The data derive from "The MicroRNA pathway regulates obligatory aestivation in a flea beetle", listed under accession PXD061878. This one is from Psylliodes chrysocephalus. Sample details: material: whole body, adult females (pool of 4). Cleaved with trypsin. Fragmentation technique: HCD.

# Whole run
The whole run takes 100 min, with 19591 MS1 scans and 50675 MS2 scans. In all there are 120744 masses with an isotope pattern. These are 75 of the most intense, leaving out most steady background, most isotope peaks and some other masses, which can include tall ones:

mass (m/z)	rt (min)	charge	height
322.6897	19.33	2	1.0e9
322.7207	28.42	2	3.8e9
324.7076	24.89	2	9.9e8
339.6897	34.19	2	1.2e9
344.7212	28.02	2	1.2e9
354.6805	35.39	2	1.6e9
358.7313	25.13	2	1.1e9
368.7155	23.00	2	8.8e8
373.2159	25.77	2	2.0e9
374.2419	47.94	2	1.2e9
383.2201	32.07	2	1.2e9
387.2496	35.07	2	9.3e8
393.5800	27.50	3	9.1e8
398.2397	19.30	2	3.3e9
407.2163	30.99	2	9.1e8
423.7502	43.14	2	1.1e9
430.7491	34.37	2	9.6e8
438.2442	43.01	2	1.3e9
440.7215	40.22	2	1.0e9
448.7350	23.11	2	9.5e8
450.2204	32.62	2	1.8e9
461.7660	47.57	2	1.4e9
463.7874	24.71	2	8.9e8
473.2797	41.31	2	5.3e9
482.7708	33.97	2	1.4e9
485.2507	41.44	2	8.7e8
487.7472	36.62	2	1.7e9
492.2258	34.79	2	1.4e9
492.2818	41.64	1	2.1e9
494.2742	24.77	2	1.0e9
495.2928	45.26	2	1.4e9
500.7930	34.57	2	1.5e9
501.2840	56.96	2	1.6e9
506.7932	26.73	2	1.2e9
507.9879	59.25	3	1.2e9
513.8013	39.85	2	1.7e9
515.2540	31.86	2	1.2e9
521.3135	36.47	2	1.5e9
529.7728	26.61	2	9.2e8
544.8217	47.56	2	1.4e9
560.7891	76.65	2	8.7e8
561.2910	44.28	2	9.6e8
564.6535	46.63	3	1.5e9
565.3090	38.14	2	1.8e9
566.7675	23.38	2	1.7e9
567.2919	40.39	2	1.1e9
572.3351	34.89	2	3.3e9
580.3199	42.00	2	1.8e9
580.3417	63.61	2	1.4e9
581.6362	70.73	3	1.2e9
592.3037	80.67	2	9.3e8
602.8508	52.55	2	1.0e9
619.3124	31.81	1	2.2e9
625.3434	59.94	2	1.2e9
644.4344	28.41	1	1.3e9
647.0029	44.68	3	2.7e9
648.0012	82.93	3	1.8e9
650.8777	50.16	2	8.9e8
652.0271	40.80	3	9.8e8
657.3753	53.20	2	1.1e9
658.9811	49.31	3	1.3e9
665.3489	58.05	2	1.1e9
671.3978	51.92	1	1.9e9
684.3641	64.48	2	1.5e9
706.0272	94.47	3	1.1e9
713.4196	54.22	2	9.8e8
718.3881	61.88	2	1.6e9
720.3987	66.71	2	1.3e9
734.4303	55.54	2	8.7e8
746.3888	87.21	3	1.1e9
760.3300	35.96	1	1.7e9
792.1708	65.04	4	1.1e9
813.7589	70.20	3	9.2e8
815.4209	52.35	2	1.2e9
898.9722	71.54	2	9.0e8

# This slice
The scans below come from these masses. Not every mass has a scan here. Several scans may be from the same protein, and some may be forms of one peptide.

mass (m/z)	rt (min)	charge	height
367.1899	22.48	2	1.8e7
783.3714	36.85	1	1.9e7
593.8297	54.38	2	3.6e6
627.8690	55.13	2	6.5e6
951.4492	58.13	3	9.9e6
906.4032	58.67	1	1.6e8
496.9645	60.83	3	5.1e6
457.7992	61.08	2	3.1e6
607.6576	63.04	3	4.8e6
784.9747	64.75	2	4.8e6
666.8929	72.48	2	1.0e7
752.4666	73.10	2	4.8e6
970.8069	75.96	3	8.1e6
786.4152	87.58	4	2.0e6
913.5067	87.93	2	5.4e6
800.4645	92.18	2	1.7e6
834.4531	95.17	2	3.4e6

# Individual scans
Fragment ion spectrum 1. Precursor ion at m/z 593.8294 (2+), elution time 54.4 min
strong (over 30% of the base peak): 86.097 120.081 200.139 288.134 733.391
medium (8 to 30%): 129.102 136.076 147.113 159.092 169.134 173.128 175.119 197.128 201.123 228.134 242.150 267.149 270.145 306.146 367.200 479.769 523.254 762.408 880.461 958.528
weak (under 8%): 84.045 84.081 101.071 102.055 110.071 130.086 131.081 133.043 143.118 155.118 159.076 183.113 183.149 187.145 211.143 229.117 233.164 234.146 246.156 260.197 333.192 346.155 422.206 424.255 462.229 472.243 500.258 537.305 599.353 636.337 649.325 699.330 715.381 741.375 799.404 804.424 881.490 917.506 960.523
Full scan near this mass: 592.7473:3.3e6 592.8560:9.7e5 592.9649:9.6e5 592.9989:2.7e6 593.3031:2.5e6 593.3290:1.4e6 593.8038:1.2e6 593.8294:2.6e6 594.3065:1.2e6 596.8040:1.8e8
Matched peaks: 84.081 imm. K-NH3, 86.097 imm. L/I, 129.102 y1-H2O, 130.086 y1-NH3, 147.113 y1, 159.092 imm. W, 242.150 a3, 270.145 b3, 333.192 y2, 537.305 y9 2+, 741.375 b7, 804.424 y6, 917.506 y7
Proposed peptides:
- (ac)-AGVLKDDIWK | 80%
Source protein: THO complex subunit 2 (PSYICH_LOCUS4757, A0A9P0CRP1), if the peptide is right
Further peaks fit a co-eluting peptide: GTFFPLTGMSK (2+), giving 159.076 b2, 234.146 y2, 306.146 b3, 422.206 y4, 523.254 y5, 636.337 y6, 733.391 y7, 880.461 y8

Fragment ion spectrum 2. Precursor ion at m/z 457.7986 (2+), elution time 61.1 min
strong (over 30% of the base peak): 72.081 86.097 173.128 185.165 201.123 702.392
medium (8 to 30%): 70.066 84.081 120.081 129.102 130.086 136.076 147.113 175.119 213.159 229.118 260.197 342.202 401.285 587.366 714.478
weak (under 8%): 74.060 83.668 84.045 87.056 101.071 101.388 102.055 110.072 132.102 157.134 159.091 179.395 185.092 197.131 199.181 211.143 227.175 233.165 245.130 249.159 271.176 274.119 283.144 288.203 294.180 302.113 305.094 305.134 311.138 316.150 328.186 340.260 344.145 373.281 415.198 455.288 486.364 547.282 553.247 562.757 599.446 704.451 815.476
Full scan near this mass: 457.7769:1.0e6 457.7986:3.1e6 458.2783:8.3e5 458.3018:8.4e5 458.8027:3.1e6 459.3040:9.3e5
Matched peaks: 84.081 imm. K-NH3, 86.097 imm. L/I, 129.102 y1-H2O, 130.086 y1-NH3, 147.113 y1, 173.128 a2, 199.181 internal LL-CO, 201.123 b2, 227.175 internal LL, 229.118 internal LD, 260.197 y2, 316.150 b3, 340.260 internal LLI, 342.202 internal LDL, 373.281 y3, 455.288 internal LDLL, 486.364 y4, 599.446 y5, 714.478 y6
Proposed peptides:
- SLDLLILK | 99%
Source protein: THO complex subunit 2 (PSYICH_LOCUS4757, A0A9P0CRP1)
Further peaks fit a co-eluting peptide: VLDWILR (2+), giving 175.119 y1, 213.159 b2, 288.203 y2, 328.186 b3, 401.285 y3, 587.366 y4, 702.392 y5, 815.476 y6

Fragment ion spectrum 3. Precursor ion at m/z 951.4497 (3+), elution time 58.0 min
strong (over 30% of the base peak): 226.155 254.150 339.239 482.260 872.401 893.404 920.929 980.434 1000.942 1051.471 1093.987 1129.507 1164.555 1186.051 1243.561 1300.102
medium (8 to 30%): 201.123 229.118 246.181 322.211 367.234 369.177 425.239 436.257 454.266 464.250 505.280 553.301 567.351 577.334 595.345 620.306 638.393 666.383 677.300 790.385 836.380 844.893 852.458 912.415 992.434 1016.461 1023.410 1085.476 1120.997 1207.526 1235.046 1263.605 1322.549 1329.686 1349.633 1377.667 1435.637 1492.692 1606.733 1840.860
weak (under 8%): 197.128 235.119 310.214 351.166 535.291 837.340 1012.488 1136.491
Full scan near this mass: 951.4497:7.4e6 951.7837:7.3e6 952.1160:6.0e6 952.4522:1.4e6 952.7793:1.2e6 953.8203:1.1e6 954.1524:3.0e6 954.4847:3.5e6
Matched peaks: 197.128 internal PV, 201.123 internal LD-CO, 226.155 a3, 229.118 internal LD, 235.119 internal PH, 246.181 y2, 254.150 b3, 310.214 internal PVL, 339.239 a4, 367.234 b4, 425.239 internal PVLD, 454.266 a5, 464.250 b5-H2O, 482.260 b5, 505.280 y4, 567.351 a6, 577.334 b6-H2O, 595.345 b6, 620.306 y5, 666.383 b7, 677.300 internal PHNDNV, 836.380 y7, 844.893 b15 2+, 852.458 b8, 872.401 y16 2+, 893.404 y8, 912.415 y17-NH3 2+, 920.929 y17 2+, 980.434 y9, 992.434 y18-NH3 2+, 1000.942 y18 2+, 1012.488 b9, 1051.471 y10, 1085.476 y19-NH3 2+, 1093.987 y19 2+, 1120.997 y20-NH3 2+, 1129.507 y20 2+, 1164.555 y11, 1186.051 y21 2+, 1235.046 y22-NH3 2+, 1243.561 y22 2+, 1300.102 y23 2+, 1349.633 y24 2+, 1377.667 y13, 1492.692 y14, 1606.733 y15, 1840.860 y17
Proposed peptides:
- GPVLDIAWC(cam)PHNDNVIASGSEDC(cam)VVK | 99%
Source protein: Coronin (PSYICH_LOCUS3193, A0A9P0CIT1)

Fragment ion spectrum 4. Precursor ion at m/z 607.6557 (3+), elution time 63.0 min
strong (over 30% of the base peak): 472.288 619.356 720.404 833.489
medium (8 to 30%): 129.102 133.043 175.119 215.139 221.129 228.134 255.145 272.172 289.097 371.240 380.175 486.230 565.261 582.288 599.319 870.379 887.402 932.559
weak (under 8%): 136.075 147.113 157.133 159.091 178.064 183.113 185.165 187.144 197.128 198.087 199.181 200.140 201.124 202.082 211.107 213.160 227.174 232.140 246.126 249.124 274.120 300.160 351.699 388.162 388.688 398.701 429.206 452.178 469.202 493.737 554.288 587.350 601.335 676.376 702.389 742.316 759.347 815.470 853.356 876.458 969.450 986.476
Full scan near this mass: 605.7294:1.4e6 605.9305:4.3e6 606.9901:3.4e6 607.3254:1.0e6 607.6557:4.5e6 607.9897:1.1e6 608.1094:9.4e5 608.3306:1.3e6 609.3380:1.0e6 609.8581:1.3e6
Matched peaks: 133.043 imm. C(cam), 175.119 y1, 183.113 internal TV-H2O, 185.165 internal VI-CO, 187.144 internal IT-CO, 197.128 internal VP, 200.140 a2, 201.124 internal TV, 202.082 internal NS, 211.107 b2-NH3, 213.160 internal VI, 215.139 internal IT, 221.129 internal TF-CO, 228.134 b2, 246.126 internal LC(cam)-CO, 249.124 internal TF, 255.145 y2-NH3, 272.172 y2, 274.120 internal LC(cam), 289.097 internal C(cam)Q, 351.699 y6-H2O 2+, 371.240 y3, 388.162 internal C(cam)QV, 429.206 b4, 469.202 b5-NH3, 472.288 y4, 486.230 b5, 582.288 b6-NH3, 599.319 b6, 619.356 y5, 702.389 y6-H2O, 720.404 y6, 742.316 b7-NH3, 759.347 b7, 815.470 y7-H2O, 833.489 y7, 870.379 b8-NH3, 887.402 b8, 932.559 y8, 969.450 b9-NH3, 986.476 b9
Proposed peptides:
- LNNSGLC(cam)QVITFTVPR picked at isotope +2 | 99%
Source protein: Coronin (PSYICH_LOCUS3193, A0A9P0CIT1)

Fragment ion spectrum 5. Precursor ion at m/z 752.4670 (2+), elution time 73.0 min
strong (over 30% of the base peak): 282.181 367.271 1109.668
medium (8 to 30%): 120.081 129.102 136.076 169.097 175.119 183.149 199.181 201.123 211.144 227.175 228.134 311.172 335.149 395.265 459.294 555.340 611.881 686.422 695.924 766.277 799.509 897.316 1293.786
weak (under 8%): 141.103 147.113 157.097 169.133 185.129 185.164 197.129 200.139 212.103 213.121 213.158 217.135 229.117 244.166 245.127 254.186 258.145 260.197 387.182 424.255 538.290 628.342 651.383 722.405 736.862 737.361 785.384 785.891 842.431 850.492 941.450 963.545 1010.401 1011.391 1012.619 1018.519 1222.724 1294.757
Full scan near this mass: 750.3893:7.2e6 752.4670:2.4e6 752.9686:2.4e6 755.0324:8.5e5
Matched peaks: 129.102 y1-H2O, 141.103 internal PA-CO, 147.113 y1, 169.097 internal PA, 183.149 a2, 185.129 internal AL, 185.164 internal VI-CO, 200.139 internal IN-CO, 211.144 b2, 212.103 internal PN, 213.158 internal VI, 228.134 internal IN, 254.186 a3, 260.197 y2, 282.181 b3, 311.172 internal PNV, 367.271 a4, 395.265 b4, 424.255 internal LPNV, 459.294 y4, 555.340 y10 2+, 611.881 y11 2+, 651.383 internal PNVINI, 686.422 y6, 695.924 y13 2+, 799.509 y7, 1012.619 y9, 1109.668 y10, 1293.786 y12
Proposed peptides:
- LPALPNVINIAQLK | 99%
Source protein: DRBM domain-containing protein (PSYICH_LOCUS4179, A0A9P0CGT5)

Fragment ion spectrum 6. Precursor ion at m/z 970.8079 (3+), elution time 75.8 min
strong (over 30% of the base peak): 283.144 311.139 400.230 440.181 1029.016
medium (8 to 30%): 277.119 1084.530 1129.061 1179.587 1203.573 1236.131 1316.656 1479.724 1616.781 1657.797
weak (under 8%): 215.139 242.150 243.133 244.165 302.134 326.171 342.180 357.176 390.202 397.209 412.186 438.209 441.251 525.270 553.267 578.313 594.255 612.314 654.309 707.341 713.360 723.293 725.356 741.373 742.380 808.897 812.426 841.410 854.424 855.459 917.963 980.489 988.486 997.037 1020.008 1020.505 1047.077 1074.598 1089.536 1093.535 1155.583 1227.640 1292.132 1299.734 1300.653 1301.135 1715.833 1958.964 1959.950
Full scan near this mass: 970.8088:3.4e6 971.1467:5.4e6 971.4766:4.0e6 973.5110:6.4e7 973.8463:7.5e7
Matched peaks: 215.139 internal IT, 243.133 internal EI, 277.119 internal FE, 283.144 a2, 302.134 internal TAE, 311.139 b2, 342.180 internal PPF, 357.176 y6 2+, 390.202 internal FEI, 400.230 y3, 412.186 a3, 440.181 b3, 441.251 internal PPFV, 525.270 a4, 553.267 b4, 578.313 internal PPFVH, 612.314 y5, 654.309 b5, 707.341 b6-H2O, 713.360 y6, 725.356 b6, 741.373 internal PPFVHY, 808.897 y13 2+, 841.410 y7, 854.424 b14 2+, 980.489 y16 2+, 988.486 y8, 1020.008 y17-H2O 2+, 1020.505 y17-NH3 2+, 1029.016 y17 2+, 1084.530 y18-H2O 2+, 1089.536 y9, 1093.535 y18 2+, 1129.061 y19 2+, 1179.587 y20 2+, 1203.573 y10, 1236.131 y21 2+, 1292.132 y22-NH3 2+, 1300.653 y22 2+, 1316.656 y11, 1479.724 y12, 1616.781 y13, 1715.833 y14, 1959.950 y16
Proposed peptides:
- YFEITAEPPFVHYINTFQTPDPQR | 99%
Source protein: Coronin (PSYICH_LOCUS3193, A0A9P0CIT1)

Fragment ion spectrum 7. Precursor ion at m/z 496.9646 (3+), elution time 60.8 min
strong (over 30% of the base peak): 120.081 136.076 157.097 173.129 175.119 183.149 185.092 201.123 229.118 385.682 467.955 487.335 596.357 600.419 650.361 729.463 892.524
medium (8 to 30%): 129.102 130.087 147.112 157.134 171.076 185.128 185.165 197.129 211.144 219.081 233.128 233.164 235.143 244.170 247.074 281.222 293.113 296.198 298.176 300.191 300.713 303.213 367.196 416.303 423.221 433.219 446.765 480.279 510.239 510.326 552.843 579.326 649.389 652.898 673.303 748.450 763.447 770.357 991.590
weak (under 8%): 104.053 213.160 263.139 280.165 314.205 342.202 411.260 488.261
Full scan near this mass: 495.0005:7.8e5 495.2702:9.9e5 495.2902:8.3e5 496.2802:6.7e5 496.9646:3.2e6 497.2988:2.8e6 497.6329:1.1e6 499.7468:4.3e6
Matched peaks: 136.076 imm. Y, 157.097 a2, 157.134 internal IA-CO, 173.129 internal IS-CO, 175.119 y1, 183.149 internal PI-CO, 185.092 b2, 185.128 internal IA, 185.165 internal LV-CO, 201.123 internal IS, 211.144 internal PI, 213.160 internal LV, 235.143 internal VY-CO, 244.170 y4 2+, 263.139 internal VY, 280.165 b3-H2O, 293.113 internal YE, 296.198 internal ISL-H2O, 298.176 b3, 300.191 internal SLV, 300.713 y5 2+, 303.213 y2, 314.205 internal ISL, 367.196 b4-H2O, 411.260 internal PISL, 446.765 y7 2+, 467.955 y12 3+, 480.279 b5-H2O, 487.335 y4, 510.326 internal PISLV, 552.843 y9 2+, 596.357 y10 2+, 600.419 y5, 652.898 y11 2+, 729.463 y6, 892.524 y7, 991.590 y8
Proposed peptides:
- SPISLVYEIALKR | 99%
Source protein: DRBM domain-containing protein (PSYICH_LOCUS4179, A0A9P0CGT5)

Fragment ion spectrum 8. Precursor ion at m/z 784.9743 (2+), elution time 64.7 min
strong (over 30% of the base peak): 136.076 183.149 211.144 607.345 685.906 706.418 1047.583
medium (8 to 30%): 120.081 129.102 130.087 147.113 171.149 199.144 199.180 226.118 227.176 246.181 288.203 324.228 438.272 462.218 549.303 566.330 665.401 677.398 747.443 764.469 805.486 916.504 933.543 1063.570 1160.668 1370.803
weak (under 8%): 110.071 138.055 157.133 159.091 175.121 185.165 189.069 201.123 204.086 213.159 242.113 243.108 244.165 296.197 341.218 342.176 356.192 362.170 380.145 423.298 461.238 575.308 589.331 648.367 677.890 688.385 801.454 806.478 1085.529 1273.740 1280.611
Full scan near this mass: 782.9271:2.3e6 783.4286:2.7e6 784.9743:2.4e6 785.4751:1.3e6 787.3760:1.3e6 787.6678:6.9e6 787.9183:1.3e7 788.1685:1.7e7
Matched peaks: 129.102 y1-H2O, 130.087 y1-NH3, 136.076 imm. Y, 147.113 y1, 171.149 a2, 183.149 internal PL-CO, 199.144 b2, 199.180 internal LL-CO, 211.144 internal PL, 227.176 internal LL, 243.108 internal NQ, 246.181 y2, 296.197 b3, 324.228 internal PLL, 341.218 internal LLN, 342.176 internal NQV, 356.192 internal LNQ, 362.170 internal PTY, 423.298 internal VPLL, 438.272 internal PLLN, 461.238 internal VPTY, 566.330 internal PLLNQ, 589.331 y5-H2O, 607.345 y5, 665.401 internal PLLNQV, 677.398 y12-NH3 2+, 685.906 y12 2+, 706.418 y6, 747.443 b7-NH3, 764.469 b7, 805.486 y7, 933.543 y8, 1047.583 y9, 1160.668 y10, 1273.740 y11, 1370.803 y12
Proposed peptides:
- VVPLLNQVVPTYVK | 99%
Source protein: Uncharacterized protein (PSYICH_LOCUS6001, A0A9P0GBK6)

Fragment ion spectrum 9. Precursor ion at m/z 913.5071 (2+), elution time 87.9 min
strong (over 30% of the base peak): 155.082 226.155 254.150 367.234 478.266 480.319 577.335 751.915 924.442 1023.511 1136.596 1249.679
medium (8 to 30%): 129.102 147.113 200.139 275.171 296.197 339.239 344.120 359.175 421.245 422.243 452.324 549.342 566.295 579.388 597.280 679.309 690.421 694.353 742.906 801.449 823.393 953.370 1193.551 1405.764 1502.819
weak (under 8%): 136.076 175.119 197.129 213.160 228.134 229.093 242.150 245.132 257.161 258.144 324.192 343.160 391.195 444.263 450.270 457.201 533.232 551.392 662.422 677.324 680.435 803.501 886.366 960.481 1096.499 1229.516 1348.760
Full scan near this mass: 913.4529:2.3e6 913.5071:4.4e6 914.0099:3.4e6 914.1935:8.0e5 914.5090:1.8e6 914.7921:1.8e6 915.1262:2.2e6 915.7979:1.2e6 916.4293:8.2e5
Matched peaks: 129.102 y1-H2O, 147.113 y1, 155.082 internal PG, 197.129 a2, 213.160 internal LV, 254.150 internal VPG, 257.161 y2-H2O, 258.144 y2-NH3, 275.171 y2, 296.197 a3, 324.192 b3, 367.234 internal LVPG, 421.245 b4, 422.243 y3, 450.270 a5, 478.266 b5, 480.319 internal PGVLL, 549.342 a6, 566.295 y5, 577.335 b6, 579.388 internal PGVLLV, 662.422 a7, 677.324 y6-NH3, 690.421 b7, 694.353 y6, 742.906 y14-H2O 2+, 751.915 y14 2+, 801.449 y15 2+, 803.501 b8, 823.393 y7, 924.442 y8, 1023.511 y9, 1136.596 y10, 1249.679 y11, 1405.764 y13, 1502.819 y14
Proposed peptides:
- (pyro)-QLVPGVLLVTEQSGFQK | 99%
Source protein: DRBM domain-containing protein (PSYICH_LOCUS4179, A0A9P0CGT5)

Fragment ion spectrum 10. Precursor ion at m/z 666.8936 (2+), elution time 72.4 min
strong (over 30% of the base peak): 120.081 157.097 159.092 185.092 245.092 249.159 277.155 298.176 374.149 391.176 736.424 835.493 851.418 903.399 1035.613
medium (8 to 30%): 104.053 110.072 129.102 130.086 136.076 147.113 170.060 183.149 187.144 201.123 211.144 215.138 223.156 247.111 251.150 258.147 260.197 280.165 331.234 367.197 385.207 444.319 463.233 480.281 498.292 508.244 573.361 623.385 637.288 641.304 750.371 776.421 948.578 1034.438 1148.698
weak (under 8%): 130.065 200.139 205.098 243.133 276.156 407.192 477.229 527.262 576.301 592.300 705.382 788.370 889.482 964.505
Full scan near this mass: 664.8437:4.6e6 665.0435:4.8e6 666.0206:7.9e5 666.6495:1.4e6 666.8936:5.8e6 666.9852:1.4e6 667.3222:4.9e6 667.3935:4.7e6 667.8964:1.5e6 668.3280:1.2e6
Against scan 7, this peptide measures about 156.10 Da lighter. Shared peaks include that scan's b2 and b3. Moved by the same mass: that scan's y2 to 147.113 (y1 here), y4 to 331.234 (y3 here), y5 to 444.319 (y4 here), y6 to 573.361 (y5 here), y7 to 736.424 (y6 here).
Matched peaks: 129.102 y1-H2O, 130.086 y1-NH3, 136.076 imm. Y, 147.113 y1, 157.097 a2, 183.149 internal PI-CO, 185.092 b2, 201.123 internal IS, 211.144 internal PI, 215.138 internal EI-CO, 243.133 internal EI, 260.197 y2, 280.165 b3-H2O, 298.176 b3, 331.234 y3, 367.197 b4-H2O, 385.207 b4, 444.319 y4, 480.281 b5-H2O, 498.292 b5, 573.361 y5, 736.424 y6, 835.493 y7, 948.578 y8, 1035.613 y9, 1148.698 y10
Proposed peptides:
- SPISLVYEIALK | 99%
Source protein: DRBM domain-containing protein (PSYICH_LOCUS4179, A0A9P0CGT5)

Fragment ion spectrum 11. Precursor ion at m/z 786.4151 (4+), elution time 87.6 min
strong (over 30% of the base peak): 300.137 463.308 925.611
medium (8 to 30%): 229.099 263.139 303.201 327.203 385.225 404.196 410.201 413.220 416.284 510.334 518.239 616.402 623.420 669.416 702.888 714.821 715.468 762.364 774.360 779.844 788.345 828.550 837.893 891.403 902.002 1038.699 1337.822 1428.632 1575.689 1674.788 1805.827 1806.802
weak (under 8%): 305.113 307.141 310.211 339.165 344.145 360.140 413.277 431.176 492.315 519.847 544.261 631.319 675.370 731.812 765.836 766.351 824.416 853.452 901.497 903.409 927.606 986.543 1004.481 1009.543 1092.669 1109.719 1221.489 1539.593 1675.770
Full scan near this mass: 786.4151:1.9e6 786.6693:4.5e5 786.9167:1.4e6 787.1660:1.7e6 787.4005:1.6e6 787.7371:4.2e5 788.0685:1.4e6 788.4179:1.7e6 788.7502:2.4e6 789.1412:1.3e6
Matched peaks: 229.099 internal MP, 300.137 internal PMA, 303.201 y3, 310.211 internal PLV, 327.203 b3, 360.140 internal MPM, 413.220 internal PMAL, 413.277 internal LVTV, 416.284 y4, 431.176 internal MPMA, 463.308 y9 2+, 519.847 y10 2+, 616.402 y6, 669.416 y13 2+, 714.821 b13 2+, 715.468 y7, 779.844 b14-NH3 2+, 788.345 b14 2+, 828.550 y8, 837.893 b15 2+, 903.409 b16 2+, 925.611 y9, 1038.699 y10, 1109.719 y11, 1337.822 y13, 1428.632 b13, 1575.689 b14, 1674.788 b15, 1805.827 b16
Proposed peptides:
- VNLIGEHTDYNDGFVMPMALPLVTVIVGK | 90%
Source protein: Galactokinase (PSYICH_LOCUS10399, A0A9P0GC15)

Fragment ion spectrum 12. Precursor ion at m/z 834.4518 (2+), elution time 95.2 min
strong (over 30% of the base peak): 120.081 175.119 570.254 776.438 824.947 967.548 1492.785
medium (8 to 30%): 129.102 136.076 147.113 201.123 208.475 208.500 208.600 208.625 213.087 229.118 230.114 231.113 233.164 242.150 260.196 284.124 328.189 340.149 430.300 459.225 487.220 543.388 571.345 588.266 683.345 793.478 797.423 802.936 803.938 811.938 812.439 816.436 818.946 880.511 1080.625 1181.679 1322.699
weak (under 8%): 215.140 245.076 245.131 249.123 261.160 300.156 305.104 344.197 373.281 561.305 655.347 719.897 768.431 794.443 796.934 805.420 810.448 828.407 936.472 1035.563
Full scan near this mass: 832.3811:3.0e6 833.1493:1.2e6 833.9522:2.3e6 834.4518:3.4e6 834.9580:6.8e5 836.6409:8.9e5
Matched peaks: 120.081 imm. F, 129.102 y1-H2O, 136.076 imm. Y, 147.113 y1, 260.196 y2, 340.149 b3, 373.281 y3, 430.300 y4, 459.225 a4, 487.220 b4, 543.388 y5, 570.254 b5-H2O, 588.266 b5, 683.345 b6-H2O, 793.478 y7, 880.511 y8, 967.548 y9, 1080.625 y10, 1181.679 y11
Proposed peptides:
- (pyro)-QDLFTLSSSYLGLLK | 99%
Source protein: THO complex subunit 2 (PSYICH_LOCUS4757, A0A9P0CRP1)

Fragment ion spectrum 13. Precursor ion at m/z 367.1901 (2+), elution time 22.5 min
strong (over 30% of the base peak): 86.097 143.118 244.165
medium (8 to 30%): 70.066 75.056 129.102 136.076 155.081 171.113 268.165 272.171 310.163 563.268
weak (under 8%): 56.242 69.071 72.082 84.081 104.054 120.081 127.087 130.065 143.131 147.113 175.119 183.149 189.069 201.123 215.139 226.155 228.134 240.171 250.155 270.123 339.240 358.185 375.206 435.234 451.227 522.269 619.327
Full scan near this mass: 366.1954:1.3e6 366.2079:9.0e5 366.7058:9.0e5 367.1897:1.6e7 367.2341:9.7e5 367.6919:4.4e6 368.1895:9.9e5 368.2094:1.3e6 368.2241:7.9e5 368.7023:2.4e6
Matched peaks: 70.066 imm. P, 84.081 imm. K-NH3, 86.097 imm. L/I, 104.054 imm. M, 129.102 y1-H2O, 143.118 a2, 147.113 y1, 171.113 b2, 189.069 internal GM, 226.155 y2-H2O, 228.134 b3, 244.165 y2, 358.185 p-H2O 2+, 375.206 y3, 563.268 y5
Proposed peptides:
- GIGMMPK | 75%
Source protein: Coronin (PSYICH_LOCUS3193, A0A9P0CIT1), if the peptide is right

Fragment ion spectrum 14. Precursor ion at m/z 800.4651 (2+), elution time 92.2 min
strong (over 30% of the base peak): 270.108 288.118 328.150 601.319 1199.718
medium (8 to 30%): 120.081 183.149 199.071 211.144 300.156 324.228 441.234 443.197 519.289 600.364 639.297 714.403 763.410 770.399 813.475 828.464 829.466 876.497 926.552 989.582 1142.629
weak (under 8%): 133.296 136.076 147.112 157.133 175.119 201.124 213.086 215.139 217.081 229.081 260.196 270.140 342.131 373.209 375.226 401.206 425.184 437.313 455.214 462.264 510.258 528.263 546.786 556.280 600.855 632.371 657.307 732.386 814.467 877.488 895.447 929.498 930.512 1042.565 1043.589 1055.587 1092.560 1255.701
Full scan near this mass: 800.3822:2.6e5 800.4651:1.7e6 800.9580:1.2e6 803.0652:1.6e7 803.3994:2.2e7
Matched peaks: 175.119 y1, 183.149 internal IP-CO, 199.071 b2-H2O, 201.124 internal SL, 211.144 internal IP, 217.081 b2, 270.108 b3-H2O, 288.118 b3, 324.228 internal IPL, 373.209 y7-H2O 2+, 401.206 b4, 437.313 internal IPLL, 462.264 y4, 519.289 y5, 600.364 y11 2+, 632.371 y6, 763.410 y7, 876.497 y8, 989.582 y9, 1199.718 y11
Proposed peptides:
- DTAIPLLLMLGSSLR | 90%
Source protein: THO complex subunit 2 (PSYICH_LOCUS4757, A0A9P0CRP1)

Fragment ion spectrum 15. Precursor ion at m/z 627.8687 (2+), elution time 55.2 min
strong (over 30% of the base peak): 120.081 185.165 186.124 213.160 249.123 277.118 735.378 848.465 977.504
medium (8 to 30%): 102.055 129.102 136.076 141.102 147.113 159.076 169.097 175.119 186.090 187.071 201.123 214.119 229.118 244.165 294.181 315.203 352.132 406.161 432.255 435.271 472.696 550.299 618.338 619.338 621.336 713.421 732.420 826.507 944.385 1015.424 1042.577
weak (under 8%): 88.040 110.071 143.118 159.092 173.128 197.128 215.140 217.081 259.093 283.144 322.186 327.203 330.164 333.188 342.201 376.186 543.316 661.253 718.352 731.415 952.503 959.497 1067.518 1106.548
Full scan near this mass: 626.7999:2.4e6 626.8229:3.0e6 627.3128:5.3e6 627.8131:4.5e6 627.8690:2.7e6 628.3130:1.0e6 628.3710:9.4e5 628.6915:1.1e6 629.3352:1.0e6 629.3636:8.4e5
Matched peaks: 88.040 imm. D, 102.055 imm. E, 129.102 y1-H2O, 147.113 y1, 185.165 a2, 213.160 b2, 244.165 y2, 315.203 y3, 543.316 y5, 713.421 y7, 826.507 y8, 1042.577 y10
Proposed peptides:
- VLSELGLDIAPK | 99%
Source protein: DRBM domain-containing protein (PSYICH_LOCUS4179, A0A9P0CGT5)
Further peaks fit a co-eluting peptide: FEELNADLFR (2+), giving 175.119 y1, 277.118 b2, 322.186 y2, 406.161 b3, 435.271 y3, 550.299 y4, 621.336 y5, 735.378 y6, 848.465 y7, 977.504 y8, 1106.548 y9

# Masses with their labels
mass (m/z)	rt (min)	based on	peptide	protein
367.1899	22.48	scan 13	GIGMMPK (uncertain)	Coronin (A0A9P0CIT1), if the peptide is right
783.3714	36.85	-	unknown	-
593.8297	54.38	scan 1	(ac)-AGVLKDDIWK (uncertain)	THO complex subunit 2 (A0A9P0CRP1), if the peptide is right
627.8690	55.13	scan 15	VLSELGLDIAPK	DRBM domain-containing protein (A0A9P0CGT5)
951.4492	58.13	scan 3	GPVLDIAWC(cam)PHNDNVIASGSEDC(cam)VVK	Coronin (A0A9P0CIT1)
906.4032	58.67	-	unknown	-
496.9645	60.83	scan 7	SPISLVYEIALKR	DRBM domain-containing protein (A0A9P0CGT5)
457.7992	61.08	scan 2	SLDLLILK	THO complex subunit 2 (A0A9P0CRP1)
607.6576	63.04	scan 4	LNNSGLC(cam)QVITFTVPR picked at isotope +2	Coronin (A0A9P0CIT1)
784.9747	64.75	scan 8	VVPLLNQVVPTYVK	Uncharacterized protein (A0A9P0GBK6)
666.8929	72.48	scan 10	SPISLVYEIALK	DRBM domain-containing protein (A0A9P0CGT5)
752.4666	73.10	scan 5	LPALPNVINIAQLK	DRBM domain-containing protein (A0A9P0CGT5)
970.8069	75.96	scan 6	YFEITAEPPFVHYINTFQTPDPQR	Coronin (A0A9P0CIT1)
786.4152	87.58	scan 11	VNLIGEHTDYNDGFVMPMALPLVTVIVGK	Galactokinase (A0A9P0GC15)
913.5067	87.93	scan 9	(pyro)-QLVPGVLLVTEQSGFQK	DRBM domain-containing protein (A0A9P0CGT5)
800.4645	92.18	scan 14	DTAIPLLLMLGSSLR	THO complex subunit 2 (A0A9P0CRP1)
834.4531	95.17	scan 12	(pyro)-QDLFTLSSSYLGLLK	THO complex subunit 2 (A0A9P0CRP1)

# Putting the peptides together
- Scans 2, 12 and 14: 3 peptides of THO complex subunit 2 (PSYICH_LOCUS4757, A0A9P0CRP1). These scans cover residues 428-442, 671-678 and 1160-1174 of its 1515 residues. Scan 1 may belong here too.
- Scans 3, 4 and 6: 3 peptides of Coronin (PSYICH_LOCUS3193, A0A9P0CIT1). These scans cover residues 82-107, 291-314 and 337-352 of its 508 residues. Scan 13 may belong here too.
- Scans 5, 7, 9, 10 and 15: 5 peptides of DRBM domain-containing protein (PSYICH_LOCUS4179, A0A9P0CGT5). These scans cover residues 362-374, 430-443, 592-608 and 698-709 of its 737 residues.